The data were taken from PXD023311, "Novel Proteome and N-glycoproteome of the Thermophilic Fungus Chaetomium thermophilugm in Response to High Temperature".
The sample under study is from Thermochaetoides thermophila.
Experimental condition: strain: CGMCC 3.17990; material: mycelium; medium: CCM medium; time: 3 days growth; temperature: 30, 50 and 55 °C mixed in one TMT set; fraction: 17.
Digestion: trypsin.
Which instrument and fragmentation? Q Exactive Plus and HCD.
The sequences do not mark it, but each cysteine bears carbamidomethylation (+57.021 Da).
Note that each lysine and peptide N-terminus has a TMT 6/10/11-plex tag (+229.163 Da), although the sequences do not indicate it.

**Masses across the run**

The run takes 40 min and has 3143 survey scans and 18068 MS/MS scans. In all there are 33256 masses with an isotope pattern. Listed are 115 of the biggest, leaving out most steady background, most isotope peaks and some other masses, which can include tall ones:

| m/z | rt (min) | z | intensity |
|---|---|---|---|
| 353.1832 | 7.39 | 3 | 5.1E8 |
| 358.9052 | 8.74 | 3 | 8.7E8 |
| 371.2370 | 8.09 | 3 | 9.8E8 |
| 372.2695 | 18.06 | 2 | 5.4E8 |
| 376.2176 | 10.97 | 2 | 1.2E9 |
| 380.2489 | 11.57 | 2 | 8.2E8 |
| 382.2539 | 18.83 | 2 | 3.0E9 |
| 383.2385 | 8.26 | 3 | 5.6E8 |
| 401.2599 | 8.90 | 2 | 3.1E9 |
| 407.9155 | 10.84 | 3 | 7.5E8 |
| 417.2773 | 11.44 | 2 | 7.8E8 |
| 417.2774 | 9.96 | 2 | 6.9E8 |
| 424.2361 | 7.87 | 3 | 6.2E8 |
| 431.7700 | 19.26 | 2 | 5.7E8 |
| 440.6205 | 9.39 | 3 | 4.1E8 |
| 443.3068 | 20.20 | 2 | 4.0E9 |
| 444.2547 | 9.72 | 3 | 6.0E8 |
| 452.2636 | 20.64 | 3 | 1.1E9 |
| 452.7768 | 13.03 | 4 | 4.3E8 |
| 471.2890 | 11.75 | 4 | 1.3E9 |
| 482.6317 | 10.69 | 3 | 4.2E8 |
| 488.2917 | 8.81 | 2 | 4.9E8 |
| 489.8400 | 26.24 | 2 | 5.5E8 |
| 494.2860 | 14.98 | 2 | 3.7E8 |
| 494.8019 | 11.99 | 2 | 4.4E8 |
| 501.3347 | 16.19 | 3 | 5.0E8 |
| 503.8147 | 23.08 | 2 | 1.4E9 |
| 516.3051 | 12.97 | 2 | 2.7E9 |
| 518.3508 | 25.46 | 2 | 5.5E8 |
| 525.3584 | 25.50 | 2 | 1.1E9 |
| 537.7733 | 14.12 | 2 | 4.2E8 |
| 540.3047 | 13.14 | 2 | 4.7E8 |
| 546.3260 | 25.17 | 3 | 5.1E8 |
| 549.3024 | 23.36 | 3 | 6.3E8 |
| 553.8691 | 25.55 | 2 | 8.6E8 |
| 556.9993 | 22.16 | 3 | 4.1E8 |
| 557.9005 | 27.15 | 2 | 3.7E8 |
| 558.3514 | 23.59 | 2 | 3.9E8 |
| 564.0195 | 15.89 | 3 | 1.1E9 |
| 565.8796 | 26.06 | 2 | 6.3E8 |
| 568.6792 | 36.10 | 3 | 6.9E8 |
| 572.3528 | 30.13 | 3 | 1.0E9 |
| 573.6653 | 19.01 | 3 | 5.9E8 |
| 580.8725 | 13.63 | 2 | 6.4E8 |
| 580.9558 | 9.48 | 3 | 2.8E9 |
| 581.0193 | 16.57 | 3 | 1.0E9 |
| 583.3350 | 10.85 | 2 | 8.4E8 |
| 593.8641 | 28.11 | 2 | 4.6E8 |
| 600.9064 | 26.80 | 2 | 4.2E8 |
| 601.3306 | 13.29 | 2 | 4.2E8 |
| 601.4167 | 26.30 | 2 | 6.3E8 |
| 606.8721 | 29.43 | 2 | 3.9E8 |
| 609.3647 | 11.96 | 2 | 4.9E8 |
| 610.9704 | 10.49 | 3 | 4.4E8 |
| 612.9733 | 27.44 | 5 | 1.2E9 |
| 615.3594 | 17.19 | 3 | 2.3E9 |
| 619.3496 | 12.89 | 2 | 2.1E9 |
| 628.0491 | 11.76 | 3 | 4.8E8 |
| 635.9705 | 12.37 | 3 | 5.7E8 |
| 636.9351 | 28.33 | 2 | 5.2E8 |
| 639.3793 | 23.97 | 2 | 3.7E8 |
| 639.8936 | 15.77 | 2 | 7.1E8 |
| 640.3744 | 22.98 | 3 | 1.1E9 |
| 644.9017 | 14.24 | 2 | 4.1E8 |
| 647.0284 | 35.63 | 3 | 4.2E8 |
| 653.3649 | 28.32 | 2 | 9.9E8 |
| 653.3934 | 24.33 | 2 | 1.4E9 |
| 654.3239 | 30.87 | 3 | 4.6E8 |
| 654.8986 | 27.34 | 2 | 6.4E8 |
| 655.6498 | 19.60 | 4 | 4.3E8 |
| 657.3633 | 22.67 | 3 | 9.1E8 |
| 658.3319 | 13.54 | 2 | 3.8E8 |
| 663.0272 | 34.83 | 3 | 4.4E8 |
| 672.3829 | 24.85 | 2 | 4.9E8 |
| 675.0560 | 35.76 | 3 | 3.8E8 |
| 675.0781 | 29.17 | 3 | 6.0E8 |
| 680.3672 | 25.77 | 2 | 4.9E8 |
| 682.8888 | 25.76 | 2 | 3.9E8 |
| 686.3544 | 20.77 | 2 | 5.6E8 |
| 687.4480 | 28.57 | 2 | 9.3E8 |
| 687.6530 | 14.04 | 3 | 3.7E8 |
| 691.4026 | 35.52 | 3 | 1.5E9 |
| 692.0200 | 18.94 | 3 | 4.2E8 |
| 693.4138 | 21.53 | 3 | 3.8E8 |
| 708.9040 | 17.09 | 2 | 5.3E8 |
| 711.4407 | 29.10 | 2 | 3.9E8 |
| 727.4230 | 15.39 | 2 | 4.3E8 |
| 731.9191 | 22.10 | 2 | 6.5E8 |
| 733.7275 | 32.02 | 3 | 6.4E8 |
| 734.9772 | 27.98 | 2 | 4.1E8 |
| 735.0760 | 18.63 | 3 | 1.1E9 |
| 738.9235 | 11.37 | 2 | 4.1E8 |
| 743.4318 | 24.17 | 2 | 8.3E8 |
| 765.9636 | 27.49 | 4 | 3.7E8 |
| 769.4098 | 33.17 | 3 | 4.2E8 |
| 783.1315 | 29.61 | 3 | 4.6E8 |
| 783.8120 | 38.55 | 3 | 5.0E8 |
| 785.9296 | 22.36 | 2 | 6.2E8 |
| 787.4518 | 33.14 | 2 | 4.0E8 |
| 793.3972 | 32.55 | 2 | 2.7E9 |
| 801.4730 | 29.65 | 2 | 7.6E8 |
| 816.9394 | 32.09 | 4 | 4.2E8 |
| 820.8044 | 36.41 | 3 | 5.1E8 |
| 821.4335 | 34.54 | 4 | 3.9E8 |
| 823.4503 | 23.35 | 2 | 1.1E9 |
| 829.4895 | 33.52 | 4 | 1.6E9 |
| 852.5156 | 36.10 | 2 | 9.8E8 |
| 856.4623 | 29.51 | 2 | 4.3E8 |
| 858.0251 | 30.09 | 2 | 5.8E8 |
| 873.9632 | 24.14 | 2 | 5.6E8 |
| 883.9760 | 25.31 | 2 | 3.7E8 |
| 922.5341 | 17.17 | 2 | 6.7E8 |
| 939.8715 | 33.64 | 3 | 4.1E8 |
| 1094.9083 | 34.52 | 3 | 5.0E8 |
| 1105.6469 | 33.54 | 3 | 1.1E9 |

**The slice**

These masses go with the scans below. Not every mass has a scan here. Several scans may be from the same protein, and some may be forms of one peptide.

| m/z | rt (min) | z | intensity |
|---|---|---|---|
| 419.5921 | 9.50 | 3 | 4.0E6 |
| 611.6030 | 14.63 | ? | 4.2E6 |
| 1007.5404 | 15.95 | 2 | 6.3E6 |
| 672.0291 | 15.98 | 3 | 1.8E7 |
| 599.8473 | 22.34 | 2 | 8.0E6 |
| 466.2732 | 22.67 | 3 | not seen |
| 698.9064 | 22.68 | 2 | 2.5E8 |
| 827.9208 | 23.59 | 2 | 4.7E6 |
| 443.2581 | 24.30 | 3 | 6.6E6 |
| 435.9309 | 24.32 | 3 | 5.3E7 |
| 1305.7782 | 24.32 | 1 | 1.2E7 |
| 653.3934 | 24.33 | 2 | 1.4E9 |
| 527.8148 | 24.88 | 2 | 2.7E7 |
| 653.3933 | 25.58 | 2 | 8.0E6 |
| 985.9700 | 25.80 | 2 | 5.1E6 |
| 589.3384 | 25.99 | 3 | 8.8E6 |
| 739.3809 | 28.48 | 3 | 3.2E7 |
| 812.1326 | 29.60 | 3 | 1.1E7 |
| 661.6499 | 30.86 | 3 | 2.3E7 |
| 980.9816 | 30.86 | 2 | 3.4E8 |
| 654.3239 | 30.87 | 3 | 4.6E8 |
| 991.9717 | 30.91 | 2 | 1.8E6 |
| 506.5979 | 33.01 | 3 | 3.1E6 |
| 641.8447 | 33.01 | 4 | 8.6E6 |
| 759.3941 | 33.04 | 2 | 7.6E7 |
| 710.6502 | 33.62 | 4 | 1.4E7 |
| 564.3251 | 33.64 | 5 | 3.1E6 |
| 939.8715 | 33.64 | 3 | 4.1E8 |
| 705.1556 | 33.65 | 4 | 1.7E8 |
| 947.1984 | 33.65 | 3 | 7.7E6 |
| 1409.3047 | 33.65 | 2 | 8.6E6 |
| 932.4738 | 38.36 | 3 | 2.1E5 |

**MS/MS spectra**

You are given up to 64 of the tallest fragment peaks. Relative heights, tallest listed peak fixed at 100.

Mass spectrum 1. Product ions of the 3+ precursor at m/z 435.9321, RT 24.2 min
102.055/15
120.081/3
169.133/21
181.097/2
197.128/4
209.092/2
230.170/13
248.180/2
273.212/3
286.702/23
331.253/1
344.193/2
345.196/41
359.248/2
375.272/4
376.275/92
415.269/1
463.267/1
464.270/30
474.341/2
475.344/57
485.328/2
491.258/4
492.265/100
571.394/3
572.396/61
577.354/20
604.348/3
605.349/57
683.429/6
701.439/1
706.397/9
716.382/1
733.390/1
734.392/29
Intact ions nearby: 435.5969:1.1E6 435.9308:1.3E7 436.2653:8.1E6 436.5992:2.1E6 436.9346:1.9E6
First choice: DFLEPVK
Confidence: near certain, 99%
Interpreted peaks: 492.265 b2 | 376.275 y1 | 572.396 y3 | 475.344 y2 | 605.349 b3 | 345.196 b1 | 464.270 a2 | 734.392 b4 | 286.702 y3 2+ | 169.133 internal-PV-CO | 577.354 a3 | 102.055 immonium E | 230.170 tag ion | 706.397 a4 | 683.429 y4-H2O | 197.128 internal-PV | 120.081 immonium F | 359.248 y1-NH3 | 716.382 b4-H2O | 701.439 y4

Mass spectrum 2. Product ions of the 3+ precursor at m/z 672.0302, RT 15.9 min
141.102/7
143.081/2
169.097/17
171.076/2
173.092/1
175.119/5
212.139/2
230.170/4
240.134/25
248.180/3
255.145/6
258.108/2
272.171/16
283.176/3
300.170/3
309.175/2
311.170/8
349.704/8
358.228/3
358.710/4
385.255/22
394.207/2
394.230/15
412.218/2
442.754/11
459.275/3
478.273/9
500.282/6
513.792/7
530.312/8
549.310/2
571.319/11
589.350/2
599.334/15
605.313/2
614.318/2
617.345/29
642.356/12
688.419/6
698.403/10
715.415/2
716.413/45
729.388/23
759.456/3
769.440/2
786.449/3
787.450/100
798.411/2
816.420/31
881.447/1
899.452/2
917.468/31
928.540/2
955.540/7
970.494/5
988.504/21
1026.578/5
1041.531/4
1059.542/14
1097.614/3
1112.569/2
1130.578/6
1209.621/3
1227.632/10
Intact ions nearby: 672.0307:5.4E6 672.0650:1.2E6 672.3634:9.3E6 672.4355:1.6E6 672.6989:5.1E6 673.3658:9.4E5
First choice: QTASVAPAAATSSAADIPR
Confidence: near certain, 99%
Interpreted peaks: 787.450 b6 | 716.413 b5 | 917.468 y9 | 816.420 y8 | 617.345 b4 | 240.134 internal-APA | 729.388 y7 | 385.255 y3 | 988.504 y10 | 169.097 internal-AP | 272.171 y2 | 599.334 b4-H2O | 1059.542 y11 | 642.356 y6 | 571.319 y5 | 1227.632 y13 | 698.403 b5-H2O | 530.312 b3 | 311.170 internal-APAA | 141.102 internal-AP-CO | 955.540 b8 | 255.145 y2-NH3 | 1130.578 y12 | 688.419 a5 | 500.282 y4 | 1026.578 b9 | 970.494 y10-H2O | 175.119 y1 | 1041.531 y11-H2O | 230.170 tag ion | 358.228 b1 | 759.456 a6 | 1209.621 y13-H2O | 1097.614 b10 | 459.275 b2 | 605.313 y13-H2O 2+ | 1112.569 y12-H2O | 769.440 b6-H2O | 614.318 y13 2+ | 899.452 y9-H2O | 412.218 internal-PAAAT | 798.411 y8-H2O | 143.081 internal-AA | 258.108 internal-AAD | 589.350 a4 | 173.092 internal-TA

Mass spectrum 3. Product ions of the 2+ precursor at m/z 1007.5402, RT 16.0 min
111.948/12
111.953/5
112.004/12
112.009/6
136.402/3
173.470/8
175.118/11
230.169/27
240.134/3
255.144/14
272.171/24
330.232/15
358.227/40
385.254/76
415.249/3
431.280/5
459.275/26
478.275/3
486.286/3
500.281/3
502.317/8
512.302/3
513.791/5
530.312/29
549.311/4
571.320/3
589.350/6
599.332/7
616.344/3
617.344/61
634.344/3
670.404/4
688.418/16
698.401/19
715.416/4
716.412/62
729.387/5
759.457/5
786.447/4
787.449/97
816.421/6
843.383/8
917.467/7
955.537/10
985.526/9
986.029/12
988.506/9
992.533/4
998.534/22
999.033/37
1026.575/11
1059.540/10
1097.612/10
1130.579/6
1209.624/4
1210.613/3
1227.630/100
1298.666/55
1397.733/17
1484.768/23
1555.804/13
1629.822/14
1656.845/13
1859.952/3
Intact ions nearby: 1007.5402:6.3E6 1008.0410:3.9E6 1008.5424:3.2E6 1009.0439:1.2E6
The same neutral mass as scan 2, in a different charge state and at about the same time. Recurring here: scan 2's y5, y7, y8, y9, y10, y11, y12 and y13.
First choice: QTASVAPAAATSSAADIPR
Confidence: near certain, 99%
Interpreted peaks: 1227.630 y13 | 787.449 b6 | 385.254 y3 | 716.412 b5 | 617.344 b4 | 1298.666 y14 | 358.227 b1 | 999.033 p-NH3 2+ | 530.312 b3 | 230.169 tag ion | 459.275 b2 | 272.171 y2 | 1484.768 y16 | 998.534 p-H2O 2+ | 698.401 b5-H2O | 1397.733 y15 | 688.418 a5 | 330.232 a1 | 1629.822 b16 | 255.144 y2-NH3 | 1555.804 y17 | 1656.845 y18 | 1026.575 b9 | 175.118 y1 | 955.537 b8 | 1097.612 b10 | 1059.540 y11 | 988.506 y10 | 502.317 a3 | 599.332 b4-H2O | 917.467 y9 | 816.421 y8 | 589.350 a4 | 1130.579 y12 | 759.457 a6 | 431.280 a2 | 729.387 y7 | 1209.624 y13-H2O | 240.134 internal-APA | 1210.613 y13-NH3 | 571.320 y5 | 500.281 y4 | 512.302 b3-H2O

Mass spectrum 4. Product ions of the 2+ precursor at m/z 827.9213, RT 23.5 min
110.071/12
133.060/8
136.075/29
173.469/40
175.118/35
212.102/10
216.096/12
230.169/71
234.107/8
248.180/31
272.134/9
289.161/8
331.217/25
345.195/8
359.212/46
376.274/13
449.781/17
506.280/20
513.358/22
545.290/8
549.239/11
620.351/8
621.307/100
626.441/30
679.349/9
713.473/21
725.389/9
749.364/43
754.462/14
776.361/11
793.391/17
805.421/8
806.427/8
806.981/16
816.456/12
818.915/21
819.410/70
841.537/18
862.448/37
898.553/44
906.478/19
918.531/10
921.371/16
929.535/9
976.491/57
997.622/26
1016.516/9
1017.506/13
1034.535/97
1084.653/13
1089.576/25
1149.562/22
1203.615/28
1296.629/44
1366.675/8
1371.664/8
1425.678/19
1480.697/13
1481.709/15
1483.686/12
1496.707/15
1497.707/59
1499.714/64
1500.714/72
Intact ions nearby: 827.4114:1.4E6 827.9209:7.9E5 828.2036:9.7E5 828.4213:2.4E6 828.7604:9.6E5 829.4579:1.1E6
First choice: EFDQLNLNYNR
Confidence: near certain, 99%
Interpreted peaks: 621.307 b3 | 1034.535 y8 | 230.169 tag ion | 819.410 p-NH3 2+ | 976.491 b6 | 359.212 b1 | 1296.629 y10 | 749.364 b4 | 862.448 b5 | 175.118 y1 | 136.075 immonium Y | 1203.615 b8 | 331.217 a1 | 1089.576 b7 | 1149.562 y9 | 818.915 p-H2O 2+ | 506.280 b2 | 906.478 y7 | 793.391 y6 | 1017.506 y8-NH3 | 549.239 y4-NH3 | 776.361 y6-NH3 | 679.349 y5 | 272.134 y2-NH3 | 1366.675 b9 | 289.161 y2

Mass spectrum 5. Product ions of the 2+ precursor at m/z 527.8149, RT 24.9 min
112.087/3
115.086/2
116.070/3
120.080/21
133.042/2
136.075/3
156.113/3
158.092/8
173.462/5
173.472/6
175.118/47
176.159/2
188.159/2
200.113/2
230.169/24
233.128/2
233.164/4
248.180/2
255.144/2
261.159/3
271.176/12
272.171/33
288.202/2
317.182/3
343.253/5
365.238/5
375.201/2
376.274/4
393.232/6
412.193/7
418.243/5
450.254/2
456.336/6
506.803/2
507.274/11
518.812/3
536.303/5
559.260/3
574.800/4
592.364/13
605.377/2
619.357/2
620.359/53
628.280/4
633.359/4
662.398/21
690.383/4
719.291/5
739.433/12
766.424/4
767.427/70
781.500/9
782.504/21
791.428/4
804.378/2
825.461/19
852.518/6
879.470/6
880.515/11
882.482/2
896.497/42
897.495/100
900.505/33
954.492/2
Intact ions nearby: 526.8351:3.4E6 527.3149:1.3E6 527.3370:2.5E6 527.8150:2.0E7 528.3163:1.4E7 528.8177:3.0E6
First choice: YGGLFIR
Confidence: near certain, 98%
Interpreted peaks: 767.427 b5 | 620.359 b4 | 175.118 y1 | 230.169 tag ion | 662.398 y6 | 120.080 immonium F | 592.364 a4 | 271.176 y2-NH3 | 739.433 a5 | 507.274 b3 | 880.515 b6 | 158.092 y1-NH3 | 393.232 b1 | 852.518 a6 | 365.238 a1 | 418.243 y3-NH3 | 112.087 immonium R-NH3 | 518.812 p-H2O 2+ | 136.075 immonium Y | 450.254 b2 | 605.377 y5 | 288.202 y2 | 375.201 internal-GGLF

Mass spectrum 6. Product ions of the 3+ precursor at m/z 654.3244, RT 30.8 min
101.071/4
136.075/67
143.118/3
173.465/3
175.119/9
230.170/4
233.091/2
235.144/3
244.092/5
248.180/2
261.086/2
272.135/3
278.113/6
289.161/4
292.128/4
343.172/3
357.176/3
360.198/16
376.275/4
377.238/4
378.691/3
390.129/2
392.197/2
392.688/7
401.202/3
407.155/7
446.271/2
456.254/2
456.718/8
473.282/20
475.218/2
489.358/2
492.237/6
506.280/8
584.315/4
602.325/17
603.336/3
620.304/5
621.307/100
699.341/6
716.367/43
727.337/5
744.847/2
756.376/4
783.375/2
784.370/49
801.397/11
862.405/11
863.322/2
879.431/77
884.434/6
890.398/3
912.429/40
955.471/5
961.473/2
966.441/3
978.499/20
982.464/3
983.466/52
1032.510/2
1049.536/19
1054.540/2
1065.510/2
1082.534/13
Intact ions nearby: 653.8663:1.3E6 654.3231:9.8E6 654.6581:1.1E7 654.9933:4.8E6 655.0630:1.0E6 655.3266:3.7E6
First choice: FEDYQAVYNEIANR
Confidence: near certain, 99%
Interpreted peaks: 621.307 b3 | 879.431 y7 | 136.075 immonium Y | 983.466 b6 | 784.370 b4 | 716.367 y6 | 912.429 b5 | 473.282 y4 | 978.499 y8 | 1049.536 y9 | 602.325 y5 | 360.198 y3 | 1082.534 b7 | 862.405 y7-NH3 | 175.119 y1 | 506.280 b2 | 407.155 internal-DYQ | 884.434 a5 | 278.113 internal-YN | 699.341 y6-NH3 | 955.471 a6 | 244.092 internal-NE | 230.170 tag ion | 289.161 y2 | 292.128 internal-YQ | 756.376 a4 | 584.315 y5-H2O | 377.238 b1 | 101.071 immonium Q | 343.172 y3-NH3 | 966.441 b6-NH3 | 272.135 y2-NH3 | 357.176 internal-NEI | 961.473 y8-NH3 | 1054.540 a7 | 1032.510 y9-NH3 | 456.254 y4-NH3 | 1065.510 b7-NH3

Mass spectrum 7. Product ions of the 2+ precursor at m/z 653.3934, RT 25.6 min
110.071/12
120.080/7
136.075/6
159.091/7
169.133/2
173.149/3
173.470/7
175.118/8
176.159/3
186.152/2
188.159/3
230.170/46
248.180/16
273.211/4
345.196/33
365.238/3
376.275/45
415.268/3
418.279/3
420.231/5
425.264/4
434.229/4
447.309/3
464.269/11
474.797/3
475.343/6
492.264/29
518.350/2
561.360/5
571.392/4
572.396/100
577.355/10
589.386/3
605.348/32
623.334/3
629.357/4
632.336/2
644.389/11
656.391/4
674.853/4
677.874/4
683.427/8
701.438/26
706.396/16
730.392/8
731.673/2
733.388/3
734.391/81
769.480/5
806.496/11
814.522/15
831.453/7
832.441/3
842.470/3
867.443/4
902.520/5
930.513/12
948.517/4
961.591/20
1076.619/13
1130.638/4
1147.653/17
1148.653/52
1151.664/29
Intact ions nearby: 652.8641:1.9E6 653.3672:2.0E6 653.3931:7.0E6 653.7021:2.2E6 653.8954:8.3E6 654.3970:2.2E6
Same neutral mass as scan 1, in a different charge state. Recurring here: scan 1's b1, b2, b3, b4, y1, y2, y3 and y4.
First choice: DFLEPVK
Confidence: near certain, 99%
Interpreted peaks: 572.396 y3 | 734.391 b4 | 230.170 tag ion | 376.275 y1 | 345.196 b1 | 605.348 b3 | 492.264 b2 | 701.438 y4 | 961.591 y6 | 706.396 a4 | 814.522 y5 | 930.513 b6 | 644.389 p-H2O 2+ | 464.269 a2 | 577.355 a3 | 683.427 y4-H2O | 120.080 immonium F | 475.343 y2 | 902.520 a6

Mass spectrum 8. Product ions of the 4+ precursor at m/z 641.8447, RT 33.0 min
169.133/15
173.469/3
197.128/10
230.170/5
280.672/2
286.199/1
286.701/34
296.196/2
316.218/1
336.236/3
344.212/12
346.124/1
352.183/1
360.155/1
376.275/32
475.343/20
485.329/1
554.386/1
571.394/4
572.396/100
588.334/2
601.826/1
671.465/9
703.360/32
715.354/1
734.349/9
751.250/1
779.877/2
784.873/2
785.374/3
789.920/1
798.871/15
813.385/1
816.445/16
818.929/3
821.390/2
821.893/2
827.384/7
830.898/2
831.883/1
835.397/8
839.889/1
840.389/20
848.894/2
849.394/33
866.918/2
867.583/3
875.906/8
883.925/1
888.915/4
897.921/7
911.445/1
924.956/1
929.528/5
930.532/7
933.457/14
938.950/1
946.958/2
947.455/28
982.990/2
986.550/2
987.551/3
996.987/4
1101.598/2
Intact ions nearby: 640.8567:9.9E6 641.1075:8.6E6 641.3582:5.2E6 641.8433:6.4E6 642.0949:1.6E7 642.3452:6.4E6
First choice: unknown

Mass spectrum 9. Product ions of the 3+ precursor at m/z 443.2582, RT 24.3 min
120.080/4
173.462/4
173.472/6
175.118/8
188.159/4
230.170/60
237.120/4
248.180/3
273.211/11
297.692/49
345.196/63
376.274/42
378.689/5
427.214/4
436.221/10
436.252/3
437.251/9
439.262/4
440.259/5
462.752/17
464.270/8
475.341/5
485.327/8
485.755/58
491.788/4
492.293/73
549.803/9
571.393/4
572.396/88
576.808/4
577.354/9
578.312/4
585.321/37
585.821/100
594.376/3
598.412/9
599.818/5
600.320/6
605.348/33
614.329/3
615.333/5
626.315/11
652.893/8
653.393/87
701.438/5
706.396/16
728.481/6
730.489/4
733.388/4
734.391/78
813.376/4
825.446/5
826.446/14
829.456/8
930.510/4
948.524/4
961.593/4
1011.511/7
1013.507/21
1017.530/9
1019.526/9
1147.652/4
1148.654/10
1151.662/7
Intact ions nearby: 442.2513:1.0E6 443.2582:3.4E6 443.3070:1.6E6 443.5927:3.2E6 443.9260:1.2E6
First choice: no peptide assigned

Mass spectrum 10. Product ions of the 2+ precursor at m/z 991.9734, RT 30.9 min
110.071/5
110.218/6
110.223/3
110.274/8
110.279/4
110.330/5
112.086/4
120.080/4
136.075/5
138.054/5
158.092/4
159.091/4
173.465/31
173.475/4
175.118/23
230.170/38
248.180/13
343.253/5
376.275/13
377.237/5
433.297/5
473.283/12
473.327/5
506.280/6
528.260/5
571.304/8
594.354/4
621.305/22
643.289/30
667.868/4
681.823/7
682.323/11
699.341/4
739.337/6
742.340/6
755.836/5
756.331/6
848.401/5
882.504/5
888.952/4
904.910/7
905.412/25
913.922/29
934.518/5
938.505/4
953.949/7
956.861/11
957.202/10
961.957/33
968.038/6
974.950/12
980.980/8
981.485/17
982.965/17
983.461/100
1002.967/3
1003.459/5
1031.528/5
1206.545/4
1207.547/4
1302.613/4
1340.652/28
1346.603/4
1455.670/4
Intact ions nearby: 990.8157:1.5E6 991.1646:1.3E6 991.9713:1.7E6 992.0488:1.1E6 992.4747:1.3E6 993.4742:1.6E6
First choice: FEDYQAVYNEIANR + a sodium ion in place of a proton (+21.982 Da) (site open)
Confidence: toss-up, 40%
Interpreted peaks: 983.461 p-NH3 2+ | 230.170 tag ion | 643.289 b3 | 1340.652 y11 | 175.118 y1 | 982.965 p-H2O 2+ | 473.283 y4 | 377.237 b1 | 136.075 immonium Y | 528.260 b2 | 1031.528 y9-H2O | 120.080 immonium F | 1455.670 y12 | 158.092 y1-NH3 | 699.341 y6-NH3 | 112.086 immonium R-NH3

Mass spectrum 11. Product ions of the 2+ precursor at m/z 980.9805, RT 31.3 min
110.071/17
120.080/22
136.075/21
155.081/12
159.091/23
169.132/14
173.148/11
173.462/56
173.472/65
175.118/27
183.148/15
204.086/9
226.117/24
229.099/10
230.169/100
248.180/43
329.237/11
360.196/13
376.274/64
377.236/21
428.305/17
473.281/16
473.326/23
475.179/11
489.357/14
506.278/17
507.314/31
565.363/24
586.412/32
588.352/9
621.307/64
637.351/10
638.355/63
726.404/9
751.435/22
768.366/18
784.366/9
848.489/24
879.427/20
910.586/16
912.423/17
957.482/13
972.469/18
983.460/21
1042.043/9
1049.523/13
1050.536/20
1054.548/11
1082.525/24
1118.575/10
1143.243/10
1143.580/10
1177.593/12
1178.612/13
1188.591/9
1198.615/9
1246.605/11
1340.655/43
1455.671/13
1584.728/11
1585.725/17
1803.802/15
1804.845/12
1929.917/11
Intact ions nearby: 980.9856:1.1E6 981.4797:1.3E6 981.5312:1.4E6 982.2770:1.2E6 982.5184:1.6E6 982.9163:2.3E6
The same neutral mass as scan 6, in a different charge state. The peaks in common include that scan's b5, b6, b7, y1, y3, y4, y7 and y9.
First choice: FEDYQAVYNEIANR
Confidence: near certain, 99%
Interpreted peaks: 230.169 tag ion | 621.307 b3 | 1340.655 y11 | 175.118 y1 | 1082.525 b7 | 120.080 immonium F | 136.075 immonium Y | 377.236 b1 | 983.460 b6 | 879.427 y7 | 972.469 p-NH3 2+ | 1585.725 y13 iso1 | 506.278 b2 | 912.423 b5 | 473.281 y4 | 1455.671 y12 | 1049.523 y9 | 360.196 y3 | 1177.593 y10 | 1584.728 y13 | 784.366 b4

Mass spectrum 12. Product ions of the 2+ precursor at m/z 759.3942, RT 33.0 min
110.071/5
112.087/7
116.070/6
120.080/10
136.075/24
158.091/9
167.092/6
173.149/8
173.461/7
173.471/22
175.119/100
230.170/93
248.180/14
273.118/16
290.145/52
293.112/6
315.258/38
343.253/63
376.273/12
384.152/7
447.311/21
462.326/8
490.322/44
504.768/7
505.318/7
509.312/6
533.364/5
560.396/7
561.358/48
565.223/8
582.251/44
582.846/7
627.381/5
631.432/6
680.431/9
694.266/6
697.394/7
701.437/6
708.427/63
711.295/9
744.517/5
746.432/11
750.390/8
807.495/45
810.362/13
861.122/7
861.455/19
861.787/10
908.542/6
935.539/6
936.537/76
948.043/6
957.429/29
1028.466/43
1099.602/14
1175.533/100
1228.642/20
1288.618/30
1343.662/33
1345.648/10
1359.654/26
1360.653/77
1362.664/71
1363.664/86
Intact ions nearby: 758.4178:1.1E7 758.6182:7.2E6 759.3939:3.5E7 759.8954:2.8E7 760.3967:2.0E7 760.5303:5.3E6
First choice: LFAFVEYEDR
Confidence: near certain, 99%
Interpreted peaks: 175.119 y1 | 1175.533 y9 | 230.170 tag ion | 936.537 b6 | 708.427 b4 | 343.253 b1 | 290.145 y2 | 561.358 b3 | 807.495 b5 | 490.322 b2 | 582.251 y4 | 1028.466 y8 | 315.258 a1 | 1343.662 b9 | 957.429 y7 | 136.075 immonium Y | 1228.642 b8 | 273.118 y2-NH3 | 1099.602 b7 | 810.362 y6 | 120.080 immonium F | 711.295 y5 | 680.431 a4 | 158.091 y1-NH3 | 462.326 a2 | 750.390 p-H2O 2+ | 565.223 y4-NH3 | 112.087 immonium R-NH3 | 908.542 a6 | 293.112 internal-EY | 694.266 y5-NH3 | 533.364 a3

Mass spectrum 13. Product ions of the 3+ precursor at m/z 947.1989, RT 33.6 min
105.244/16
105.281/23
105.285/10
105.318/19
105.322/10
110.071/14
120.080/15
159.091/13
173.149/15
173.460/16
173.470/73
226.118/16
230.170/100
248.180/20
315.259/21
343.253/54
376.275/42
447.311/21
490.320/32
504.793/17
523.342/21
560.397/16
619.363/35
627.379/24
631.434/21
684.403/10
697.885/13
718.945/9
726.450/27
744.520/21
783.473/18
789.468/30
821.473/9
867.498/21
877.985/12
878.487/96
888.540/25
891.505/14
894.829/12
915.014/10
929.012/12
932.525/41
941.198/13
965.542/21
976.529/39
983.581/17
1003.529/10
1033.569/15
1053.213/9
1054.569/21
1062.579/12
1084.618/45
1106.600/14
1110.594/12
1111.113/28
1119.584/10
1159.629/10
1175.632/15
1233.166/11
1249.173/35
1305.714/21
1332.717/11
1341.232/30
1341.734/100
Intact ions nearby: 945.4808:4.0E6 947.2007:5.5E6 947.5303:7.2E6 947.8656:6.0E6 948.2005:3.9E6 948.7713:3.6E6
First choice: LFELGVPFKEDTPTYVFK with a sodium ion in place of a proton (+21.982 Da); the site is not settled
Confidence: very likely, 90%
Interpreted peaks: 230.170 tag ion | 878.487 b11 2+ | 343.253 b1 | 1084.618 y7 | 376.275 y1 | 976.529 y12 2+ | 1249.173 y17 2+ | 619.363 b3 | 490.320 b2 | 789.468 b5 | 1111.113 y15 2+ | 888.540 b6 | 315.259 a1 | 1054.569 y14 2+ | 523.342 y2 | 983.581 y6 | 1175.632 y16 2+ | 120.080 immonium F | 941.198 p-H2O 3+ | 929.012 b12 2+

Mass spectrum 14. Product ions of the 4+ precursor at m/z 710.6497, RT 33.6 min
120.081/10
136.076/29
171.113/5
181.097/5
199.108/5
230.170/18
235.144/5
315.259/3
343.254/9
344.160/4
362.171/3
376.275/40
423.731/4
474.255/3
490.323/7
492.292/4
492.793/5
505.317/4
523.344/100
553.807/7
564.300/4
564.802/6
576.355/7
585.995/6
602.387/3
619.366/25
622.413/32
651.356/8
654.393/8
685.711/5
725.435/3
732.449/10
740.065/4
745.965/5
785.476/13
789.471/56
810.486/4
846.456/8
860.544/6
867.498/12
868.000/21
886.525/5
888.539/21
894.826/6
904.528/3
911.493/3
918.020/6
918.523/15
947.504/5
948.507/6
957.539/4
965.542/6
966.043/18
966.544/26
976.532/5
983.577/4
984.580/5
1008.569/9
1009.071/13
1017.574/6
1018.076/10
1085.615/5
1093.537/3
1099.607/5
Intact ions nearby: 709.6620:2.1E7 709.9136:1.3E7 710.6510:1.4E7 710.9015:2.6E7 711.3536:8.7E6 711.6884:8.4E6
First choice: no reliable match

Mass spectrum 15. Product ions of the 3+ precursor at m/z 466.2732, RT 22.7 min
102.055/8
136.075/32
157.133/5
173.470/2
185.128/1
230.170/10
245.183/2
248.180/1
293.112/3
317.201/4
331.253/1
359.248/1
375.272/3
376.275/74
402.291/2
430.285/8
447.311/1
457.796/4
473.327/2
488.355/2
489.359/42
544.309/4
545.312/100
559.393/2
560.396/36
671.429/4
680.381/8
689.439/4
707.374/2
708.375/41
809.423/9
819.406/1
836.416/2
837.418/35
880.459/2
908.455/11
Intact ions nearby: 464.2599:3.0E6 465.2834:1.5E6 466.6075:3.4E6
First choice: SLDYEALK
Confidence: near certain, 99%
Interpreted peaks: 545.312 b3 | 376.275 y1 | 489.359 y2 | 708.375 b4 | 560.396 y3 | 837.418 b5 | 136.075 immonium Y | 908.455 b6 | 230.170 tag ion | 809.423 a5 | 102.055 immonium E | 680.381 a4 | 430.285 b2 | 157.133 internal-AL-CO | 317.201 b1 | 671.429 y4-H2O | 689.439 y4 | 293.112 internal-YE | 880.459 a6 | 245.183 y2 2+ | 402.291 a2 | 359.248 y1-NH3 | 819.406 b5-H2O | 185.128 internal-AL

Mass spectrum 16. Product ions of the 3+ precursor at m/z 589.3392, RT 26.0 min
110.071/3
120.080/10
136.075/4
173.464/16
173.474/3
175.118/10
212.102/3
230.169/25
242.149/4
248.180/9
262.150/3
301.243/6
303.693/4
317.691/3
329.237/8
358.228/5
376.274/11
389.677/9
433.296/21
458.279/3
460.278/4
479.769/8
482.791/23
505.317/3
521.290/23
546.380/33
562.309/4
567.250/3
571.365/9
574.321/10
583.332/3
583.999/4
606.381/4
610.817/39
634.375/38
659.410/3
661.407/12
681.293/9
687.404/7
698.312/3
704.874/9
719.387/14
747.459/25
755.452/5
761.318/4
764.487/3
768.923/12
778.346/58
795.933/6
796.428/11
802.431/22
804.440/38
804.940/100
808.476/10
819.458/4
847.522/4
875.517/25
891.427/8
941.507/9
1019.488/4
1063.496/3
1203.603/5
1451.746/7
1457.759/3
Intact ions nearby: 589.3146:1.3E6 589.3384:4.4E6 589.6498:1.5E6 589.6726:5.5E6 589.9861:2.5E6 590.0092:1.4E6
First choice: VMNLDRFDLGK
Confidence: near certain, 99%
Interpreted peaks: 610.817 b8 2+ | 546.380 y3 | 230.169 tag ion | 482.791 y6 2+ | 802.431 b5 | 433.296 y2 | 719.387 y10 2+ | 661.407 y4 | 376.274 y1 | 808.476 y5 | 574.321 b3 | 120.080 immonium F | 941.507 b6-NH3 | 329.237 b1 | 479.769 b6 2+ | 687.404 b4 | 301.243 a1 | 1203.603 b8-NH3 | 460.278 b2 | 583.332 p-H2O 3+ | 659.410 a4
Likely also present: QYILQLPNNYDR (3+, m/z 589.32): 175.118 y1 | 521.290 b2 | 567.250 y4 | 634.375 b3 | 681.293 y5 | 747.459 b4 | 778.346 y6 | 875.517 b5 | 891.427 y7 | 1019.488 y8

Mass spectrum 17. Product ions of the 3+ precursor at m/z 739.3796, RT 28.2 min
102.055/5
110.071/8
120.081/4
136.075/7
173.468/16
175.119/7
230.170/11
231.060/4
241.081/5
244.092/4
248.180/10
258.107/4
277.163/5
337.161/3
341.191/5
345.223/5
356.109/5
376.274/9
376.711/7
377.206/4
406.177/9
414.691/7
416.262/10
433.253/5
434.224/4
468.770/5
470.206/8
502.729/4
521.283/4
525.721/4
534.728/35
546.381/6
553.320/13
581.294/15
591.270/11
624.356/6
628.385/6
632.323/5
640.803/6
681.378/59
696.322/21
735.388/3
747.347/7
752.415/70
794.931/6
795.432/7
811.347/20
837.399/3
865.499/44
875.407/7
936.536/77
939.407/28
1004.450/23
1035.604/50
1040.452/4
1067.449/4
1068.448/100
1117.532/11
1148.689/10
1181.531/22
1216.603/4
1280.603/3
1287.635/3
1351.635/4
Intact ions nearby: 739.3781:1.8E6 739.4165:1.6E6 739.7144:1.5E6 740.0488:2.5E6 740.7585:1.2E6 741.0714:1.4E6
First choice: M(ox)GFN(deam)DQEIVALAGAHALGR
Confidence: near certain, 99%
Interpreted peaks: 1068.448 b7 | 936.536 y10 | 752.415 y8 | 681.378 y7 | 1035.604 y11 | 865.499 y9 | 939.407 b6 | 1004.450 b7-CH4SO | 1181.531 b8 | 696.322 b4 | 811.347 b5 | 581.294 b3 | 553.320 y5 | 1117.532 b8-CH4SO | 230.170 tag ion | 1148.689 y12 | 416.262 y4 | 110.071 immonium H | 376.711 y8 2+ | 747.347 b5-CH4SO | 175.119 y1 | 875.407 b6-CH4SO | 624.356 y6 | 433.253 y9 2+ | 632.323 b4-CH4SO | 102.055 immonium E | 468.770 y10 2+ | 277.163 y5 2+ | 345.223 y3 | 341.191 y7 2+ | 120.081 immonium F | 1351.635 b10 | 434.224 b2 | 377.206 b1 | 1040.452 a7 | 1216.603 b9-CH4SO | 231.060 internal-N(deam)D | 244.092 internal-DQ | 258.107 internal-QE | 1280.603 b9 | 1287.635 b10-CH4SO | 337.161 internal-AGAH | 735.388 y8-NH3

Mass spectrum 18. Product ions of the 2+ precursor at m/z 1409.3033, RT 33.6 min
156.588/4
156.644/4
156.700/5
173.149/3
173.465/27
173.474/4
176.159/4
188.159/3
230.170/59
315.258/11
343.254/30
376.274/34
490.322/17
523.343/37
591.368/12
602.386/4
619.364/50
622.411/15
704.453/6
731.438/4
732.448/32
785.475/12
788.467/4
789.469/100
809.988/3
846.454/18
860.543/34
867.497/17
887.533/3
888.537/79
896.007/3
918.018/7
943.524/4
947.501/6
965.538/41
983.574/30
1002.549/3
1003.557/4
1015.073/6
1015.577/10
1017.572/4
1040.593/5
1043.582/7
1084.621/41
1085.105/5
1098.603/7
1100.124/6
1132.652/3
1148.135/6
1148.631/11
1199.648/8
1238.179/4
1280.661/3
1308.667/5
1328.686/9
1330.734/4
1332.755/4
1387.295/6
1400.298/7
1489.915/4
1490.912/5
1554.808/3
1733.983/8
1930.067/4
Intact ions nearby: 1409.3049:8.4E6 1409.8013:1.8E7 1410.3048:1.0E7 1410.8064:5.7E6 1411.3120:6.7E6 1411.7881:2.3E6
Against scan 13, this peptide measures about 21.98 Da lighter. The peaks in common include scan 13's b2, b3, b5, b6, y1, y2, y6 and y7. Moved by the same mass, divided by the ion's charge: that scan's b11 2+ to 867.497, b12 2+ to 918.018, y12 2+ to 965.538, y14 2+ to 1043.582, y15 2+ to 1100.124.
First choice: LFELGVPFKEDTPTYVFK
Confidence: near certain, 99%
Interpreted peaks: 789.469 b5 | 888.537 b6 | 230.170 tag ion | 619.364 b3 | 965.538 y12 2+ | 1084.621 y7 | 523.343 y2 | 376.274 y1 | 860.543 a6 | 732.448 b4 | 343.254 b1 | 983.574 y6 | 846.454 internal-PFKED | 490.322 b2 | 867.497 b11 2+ | 622.411 y3 | 785.475 y4 | 591.368 a3 | 1148.631 b16 2+ iso1 | 315.258 a1 | 1015.577 y13 2+ iso1 | 1328.686 y9 | 1733.983 b11 | 1199.648 y8 | 1098.603 b15 2+ | 1400.298 p-H2O 2+ | 918.018 b12 2+ | 1043.582 y14 2+ | 1148.135 b16 2+ | 947.501 internal-PFKEDT | 704.453 a4 | 1100.124 y15 2+ | 1015.073 y13 2+ | 1490.912 b9 iso1 | 1238.179 y17 2+ | 1930.067 y12 | 602.386 internal-PFK | 1489.915 b9 | 1132.652 b8 | 809.988 b10 2+

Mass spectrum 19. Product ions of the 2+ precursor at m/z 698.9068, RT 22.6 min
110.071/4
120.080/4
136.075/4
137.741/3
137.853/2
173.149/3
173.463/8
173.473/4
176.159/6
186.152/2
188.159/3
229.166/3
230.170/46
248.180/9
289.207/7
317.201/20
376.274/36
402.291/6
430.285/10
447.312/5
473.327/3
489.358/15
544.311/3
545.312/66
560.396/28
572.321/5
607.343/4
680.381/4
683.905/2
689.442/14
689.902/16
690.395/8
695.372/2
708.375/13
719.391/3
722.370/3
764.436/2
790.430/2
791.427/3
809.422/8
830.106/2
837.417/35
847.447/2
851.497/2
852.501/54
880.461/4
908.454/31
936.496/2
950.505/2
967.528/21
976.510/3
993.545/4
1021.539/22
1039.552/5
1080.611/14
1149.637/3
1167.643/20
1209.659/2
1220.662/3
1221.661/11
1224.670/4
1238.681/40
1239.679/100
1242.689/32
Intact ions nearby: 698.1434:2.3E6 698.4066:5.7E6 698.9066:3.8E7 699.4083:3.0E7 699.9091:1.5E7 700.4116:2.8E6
The same neutral mass as scan 15, at another charge and at about the same time. The peaks in common include that scan's b3, b4, b5, b6, y1, y2, y3 and y4.
First choice: SLDYEALK
Confidence: near certain, 99%
Interpreted peaks: 545.312 b3 | 852.501 y5 | 230.170 tag ion | 376.274 y1 | 837.417 b5 | 908.454 b6 | 560.396 y3 | 1021.539 b7 | 967.528 y6 | 317.201 b1 | 689.902 p-H2O 2+ | 489.358 y2 | 1080.611 y7 | 689.442 y4 | 708.375 b4 | 430.285 b2 | 809.422 a5 | 690.395 p-NH3 2+ | 289.207 a1 | 402.291 a2 | 136.075 immonium Y | 880.461 a6 | 680.381 a4 | 993.545 a7 | 950.505 y6-NH3

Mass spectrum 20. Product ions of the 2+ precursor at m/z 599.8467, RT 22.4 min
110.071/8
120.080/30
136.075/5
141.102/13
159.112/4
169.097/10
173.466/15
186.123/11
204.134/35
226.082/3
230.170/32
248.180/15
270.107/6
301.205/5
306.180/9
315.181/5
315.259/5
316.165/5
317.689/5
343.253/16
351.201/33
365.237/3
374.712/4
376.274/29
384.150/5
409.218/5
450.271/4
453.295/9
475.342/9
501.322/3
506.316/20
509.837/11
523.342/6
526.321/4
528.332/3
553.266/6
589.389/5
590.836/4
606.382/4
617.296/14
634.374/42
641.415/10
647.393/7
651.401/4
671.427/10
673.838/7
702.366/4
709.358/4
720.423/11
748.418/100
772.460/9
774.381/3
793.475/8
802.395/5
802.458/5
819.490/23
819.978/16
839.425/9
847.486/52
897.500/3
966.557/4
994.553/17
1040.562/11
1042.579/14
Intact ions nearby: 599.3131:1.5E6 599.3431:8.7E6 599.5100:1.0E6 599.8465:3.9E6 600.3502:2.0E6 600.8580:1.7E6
First choice: not identified

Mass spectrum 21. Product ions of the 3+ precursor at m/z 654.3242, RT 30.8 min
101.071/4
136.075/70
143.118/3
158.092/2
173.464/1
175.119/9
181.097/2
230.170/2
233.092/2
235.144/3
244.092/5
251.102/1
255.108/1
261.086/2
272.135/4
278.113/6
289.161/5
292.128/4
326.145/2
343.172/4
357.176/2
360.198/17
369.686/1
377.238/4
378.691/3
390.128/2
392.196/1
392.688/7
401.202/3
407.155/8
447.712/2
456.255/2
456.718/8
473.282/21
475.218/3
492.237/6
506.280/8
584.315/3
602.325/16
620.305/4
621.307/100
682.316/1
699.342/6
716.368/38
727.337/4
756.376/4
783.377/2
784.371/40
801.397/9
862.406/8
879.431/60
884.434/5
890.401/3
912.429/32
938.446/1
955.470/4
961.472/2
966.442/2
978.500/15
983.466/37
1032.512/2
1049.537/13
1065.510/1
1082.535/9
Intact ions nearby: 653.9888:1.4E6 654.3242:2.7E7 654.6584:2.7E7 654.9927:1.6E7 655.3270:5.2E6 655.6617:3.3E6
The same precursor as scan 6 and at about the same time. Shared peaks include that scan's y2, y3, y4, y5, y6, y7, y8 and y9.
First choice: FEDYQAVYNEIANR
Confidence: near certain, 99%
Interpreted peaks: 621.307 b3 | 136.075 immonium Y | 879.431 y7 | 784.371 b4 | 716.368 y6 | 983.466 b6 | 912.429 b5 | 473.282 y4 | 360.198 y3 | 602.325 y5 | 978.500 y8 | 1049.537 y9 | 1082.535 b7 | 175.119 y1 | 862.406 y7-NH3 | 506.280 b2 | 407.155 internal-DYQ | 278.113 internal-YN | 699.342 y6-NH3 | 289.161 y2 | 884.434 a5 | 244.092 internal-NE | 377.238 b1 | 272.135 y2-NH3 | 955.470 a6 | 292.128 internal-YQ | 343.172 y3-NH3 | 756.376 a4 | 101.071 immonium Q | 584.315 y5-H2O | 230.170 tag ion | 966.442 b6-NH3 | 357.176 internal-NEI | 1032.512 y9-NH3 | 961.472 y8-NH3 | 456.255 y4-NH3 | 158.092 y1-NH3 | 1065.510 b7-NH3

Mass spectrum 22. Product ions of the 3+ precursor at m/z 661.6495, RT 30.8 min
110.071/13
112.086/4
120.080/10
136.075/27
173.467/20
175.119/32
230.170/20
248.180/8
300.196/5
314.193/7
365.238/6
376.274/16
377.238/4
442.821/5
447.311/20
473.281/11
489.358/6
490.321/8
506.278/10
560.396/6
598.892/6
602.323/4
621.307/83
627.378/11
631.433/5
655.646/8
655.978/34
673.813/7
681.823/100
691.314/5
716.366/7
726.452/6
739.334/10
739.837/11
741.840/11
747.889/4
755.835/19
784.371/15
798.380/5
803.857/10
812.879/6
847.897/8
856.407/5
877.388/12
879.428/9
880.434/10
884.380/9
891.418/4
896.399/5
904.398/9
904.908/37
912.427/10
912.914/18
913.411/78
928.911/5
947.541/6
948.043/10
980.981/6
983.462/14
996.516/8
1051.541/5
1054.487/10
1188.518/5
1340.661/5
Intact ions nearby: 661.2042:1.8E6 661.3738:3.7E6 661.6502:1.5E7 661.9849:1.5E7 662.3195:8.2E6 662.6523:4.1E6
First choice: no reliable match

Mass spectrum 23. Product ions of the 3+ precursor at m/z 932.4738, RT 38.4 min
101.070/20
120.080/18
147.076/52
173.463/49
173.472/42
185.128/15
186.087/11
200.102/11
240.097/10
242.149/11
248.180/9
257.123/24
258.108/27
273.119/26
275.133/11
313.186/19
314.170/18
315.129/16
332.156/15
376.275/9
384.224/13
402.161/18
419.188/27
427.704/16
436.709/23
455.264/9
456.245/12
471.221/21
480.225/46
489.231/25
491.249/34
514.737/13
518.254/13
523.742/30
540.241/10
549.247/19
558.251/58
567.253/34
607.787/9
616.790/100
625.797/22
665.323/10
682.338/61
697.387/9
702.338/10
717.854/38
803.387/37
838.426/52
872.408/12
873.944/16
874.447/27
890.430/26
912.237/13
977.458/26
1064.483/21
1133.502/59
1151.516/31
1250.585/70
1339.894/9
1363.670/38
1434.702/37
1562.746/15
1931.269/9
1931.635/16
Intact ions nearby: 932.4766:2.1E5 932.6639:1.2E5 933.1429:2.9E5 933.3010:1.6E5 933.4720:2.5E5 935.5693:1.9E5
First choice: CTPGGTSSSSVLAQIAALEAFVSGQQ
Confidence: near certain, 99%
Interpreted peaks: 1250.585 b11 | 1133.502 b10-H2O | 147.076 y1 | 1363.670 b12 | 1434.702 b13 | 803.387 b6 | 491.249 b2 | 1151.516 b10 | 419.188 y4 | 258.108 y2-NH3 | 273.119 internal-SGQ | 890.430 b7 | 977.458 b8 | 257.123 y2-H2O | 1064.483 b9 | 101.070 immonium Q | 313.186 internal-LAQ | 120.080 immonium F | 402.161 y4-NH3 | 314.170 internal-ALE | 315.129 y3-NH3 | 1562.746 b14 | 332.156 y3 | 384.224 internal-AQIA | 518.254 y5 | 872.408 b7-H2O | 275.133 y2 | 702.338 b5 | 665.323 y6

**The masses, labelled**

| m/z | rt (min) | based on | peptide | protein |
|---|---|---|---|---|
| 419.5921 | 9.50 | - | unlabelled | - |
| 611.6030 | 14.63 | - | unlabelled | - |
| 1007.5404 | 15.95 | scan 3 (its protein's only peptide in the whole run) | QTASVAPAAATSSAADIPR | Mannose-P-dolichol utilization defect 1 protein homolog (G0SCZ1) (rests on one peptide) |
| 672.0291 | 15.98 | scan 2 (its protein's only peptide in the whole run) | QTASVAPAAATSSAADIPR | Mannose-P-dolichol utilization defect 1 protein homolog (G0SCZ1) (rests on one peptide) |
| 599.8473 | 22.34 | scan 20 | unlabelled | - |
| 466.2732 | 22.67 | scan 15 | SLDYEALK | katG |
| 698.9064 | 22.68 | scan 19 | SLDYEALK | katG |
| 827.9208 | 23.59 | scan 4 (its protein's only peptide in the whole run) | EFDQLNLNYNR | DNA mismatch repair protein msh2-like protein (G0S2B1) (rests on one peptide) |
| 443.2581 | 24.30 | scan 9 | unlabelled | - |
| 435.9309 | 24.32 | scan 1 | DFLEPVK | Peroxidase (G0SBM7) |
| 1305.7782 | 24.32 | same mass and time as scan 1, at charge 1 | DFLEPVK | Peroxidase (G0SBM7) |
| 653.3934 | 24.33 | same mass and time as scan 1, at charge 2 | DFLEPVK | Peroxidase (G0SBM7) |
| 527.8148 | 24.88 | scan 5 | YGGLFIR | katG |
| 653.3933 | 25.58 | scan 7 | DFLEPVK | Peroxidase (G0SBM7) |
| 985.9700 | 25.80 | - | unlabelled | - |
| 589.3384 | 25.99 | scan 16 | VMNLDRFDLGK | katG |
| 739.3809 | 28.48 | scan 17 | M(ox)GFN(deam)DQEIVALAGAHALGR | Peroxidase (G0SBM7) |
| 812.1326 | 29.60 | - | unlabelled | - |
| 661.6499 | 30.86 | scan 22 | unlabelled | - |
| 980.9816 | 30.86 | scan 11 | FEDYQAVYNEIANR | Peroxidase (G0SBM7) |
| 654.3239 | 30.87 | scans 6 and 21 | FEDYQAVYNEIANR | Peroxidase (G0SBM7) |
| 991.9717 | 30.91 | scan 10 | FEDYQAVYNEIANR + a sodium ion in place of a proton (+21.982 Da) (site open) (only a guess) | Peroxidase (G0SBM7), if the peptide is right |
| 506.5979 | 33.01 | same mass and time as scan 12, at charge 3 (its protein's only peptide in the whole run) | LFAFVEYEDR | Pre-mRNA splicing factor (Srp1)-like protein (G0S9B7) (rests on one peptide) |
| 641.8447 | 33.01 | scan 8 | unlabelled | - |
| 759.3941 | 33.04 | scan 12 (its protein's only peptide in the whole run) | LFAFVEYEDR | Pre-mRNA splicing factor (Srp1)-like protein (G0S9B7) (rests on one peptide) |
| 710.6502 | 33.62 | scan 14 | unlabelled | - |
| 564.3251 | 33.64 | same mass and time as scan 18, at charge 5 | LFELGVPFKEDTPTYVFK | Peroxidase (G0SBM7) |
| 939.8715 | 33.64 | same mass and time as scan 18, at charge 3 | LFELGVPFKEDTPTYVFK | Peroxidase (G0SBM7) |
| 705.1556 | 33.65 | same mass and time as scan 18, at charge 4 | LFELGVPFKEDTPTYVFK | Peroxidase (G0SBM7) |
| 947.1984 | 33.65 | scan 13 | LFELGVPFKEDTPTYVFK with a sodium ion in place of a proton (+21.982 Da); the site is not settled | Peroxidase (G0SBM7) |
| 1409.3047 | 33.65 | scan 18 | LFELGVPFKEDTPTYVFK | Peroxidase (G0SBM7) |
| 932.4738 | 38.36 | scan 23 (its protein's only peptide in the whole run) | CTPGGTSSSSVLAQIAALEAFVSGQQ | argininosuccinate lyase (G0S9W9) (rests on one peptide) |

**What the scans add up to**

- Scans 1, 6, 7, 11, 13, 17, 18 and 21: 4 peptides of Peroxidase (CTHT_0054130, G0SBM7, Chaetomium thermophilum). These scans cover residues 81-94, 154-160, 225-243 and 334-351 of its 355 residues. Scan 10 may belong here too.
- Scans 5, 15, 16 and 19: 3 peptides of Catalase-peroxidase (katG, G0SFS6, Chaetomium thermophilum). These scans cover residues 53-60, 81-87 and 712-722 of its 723 residues.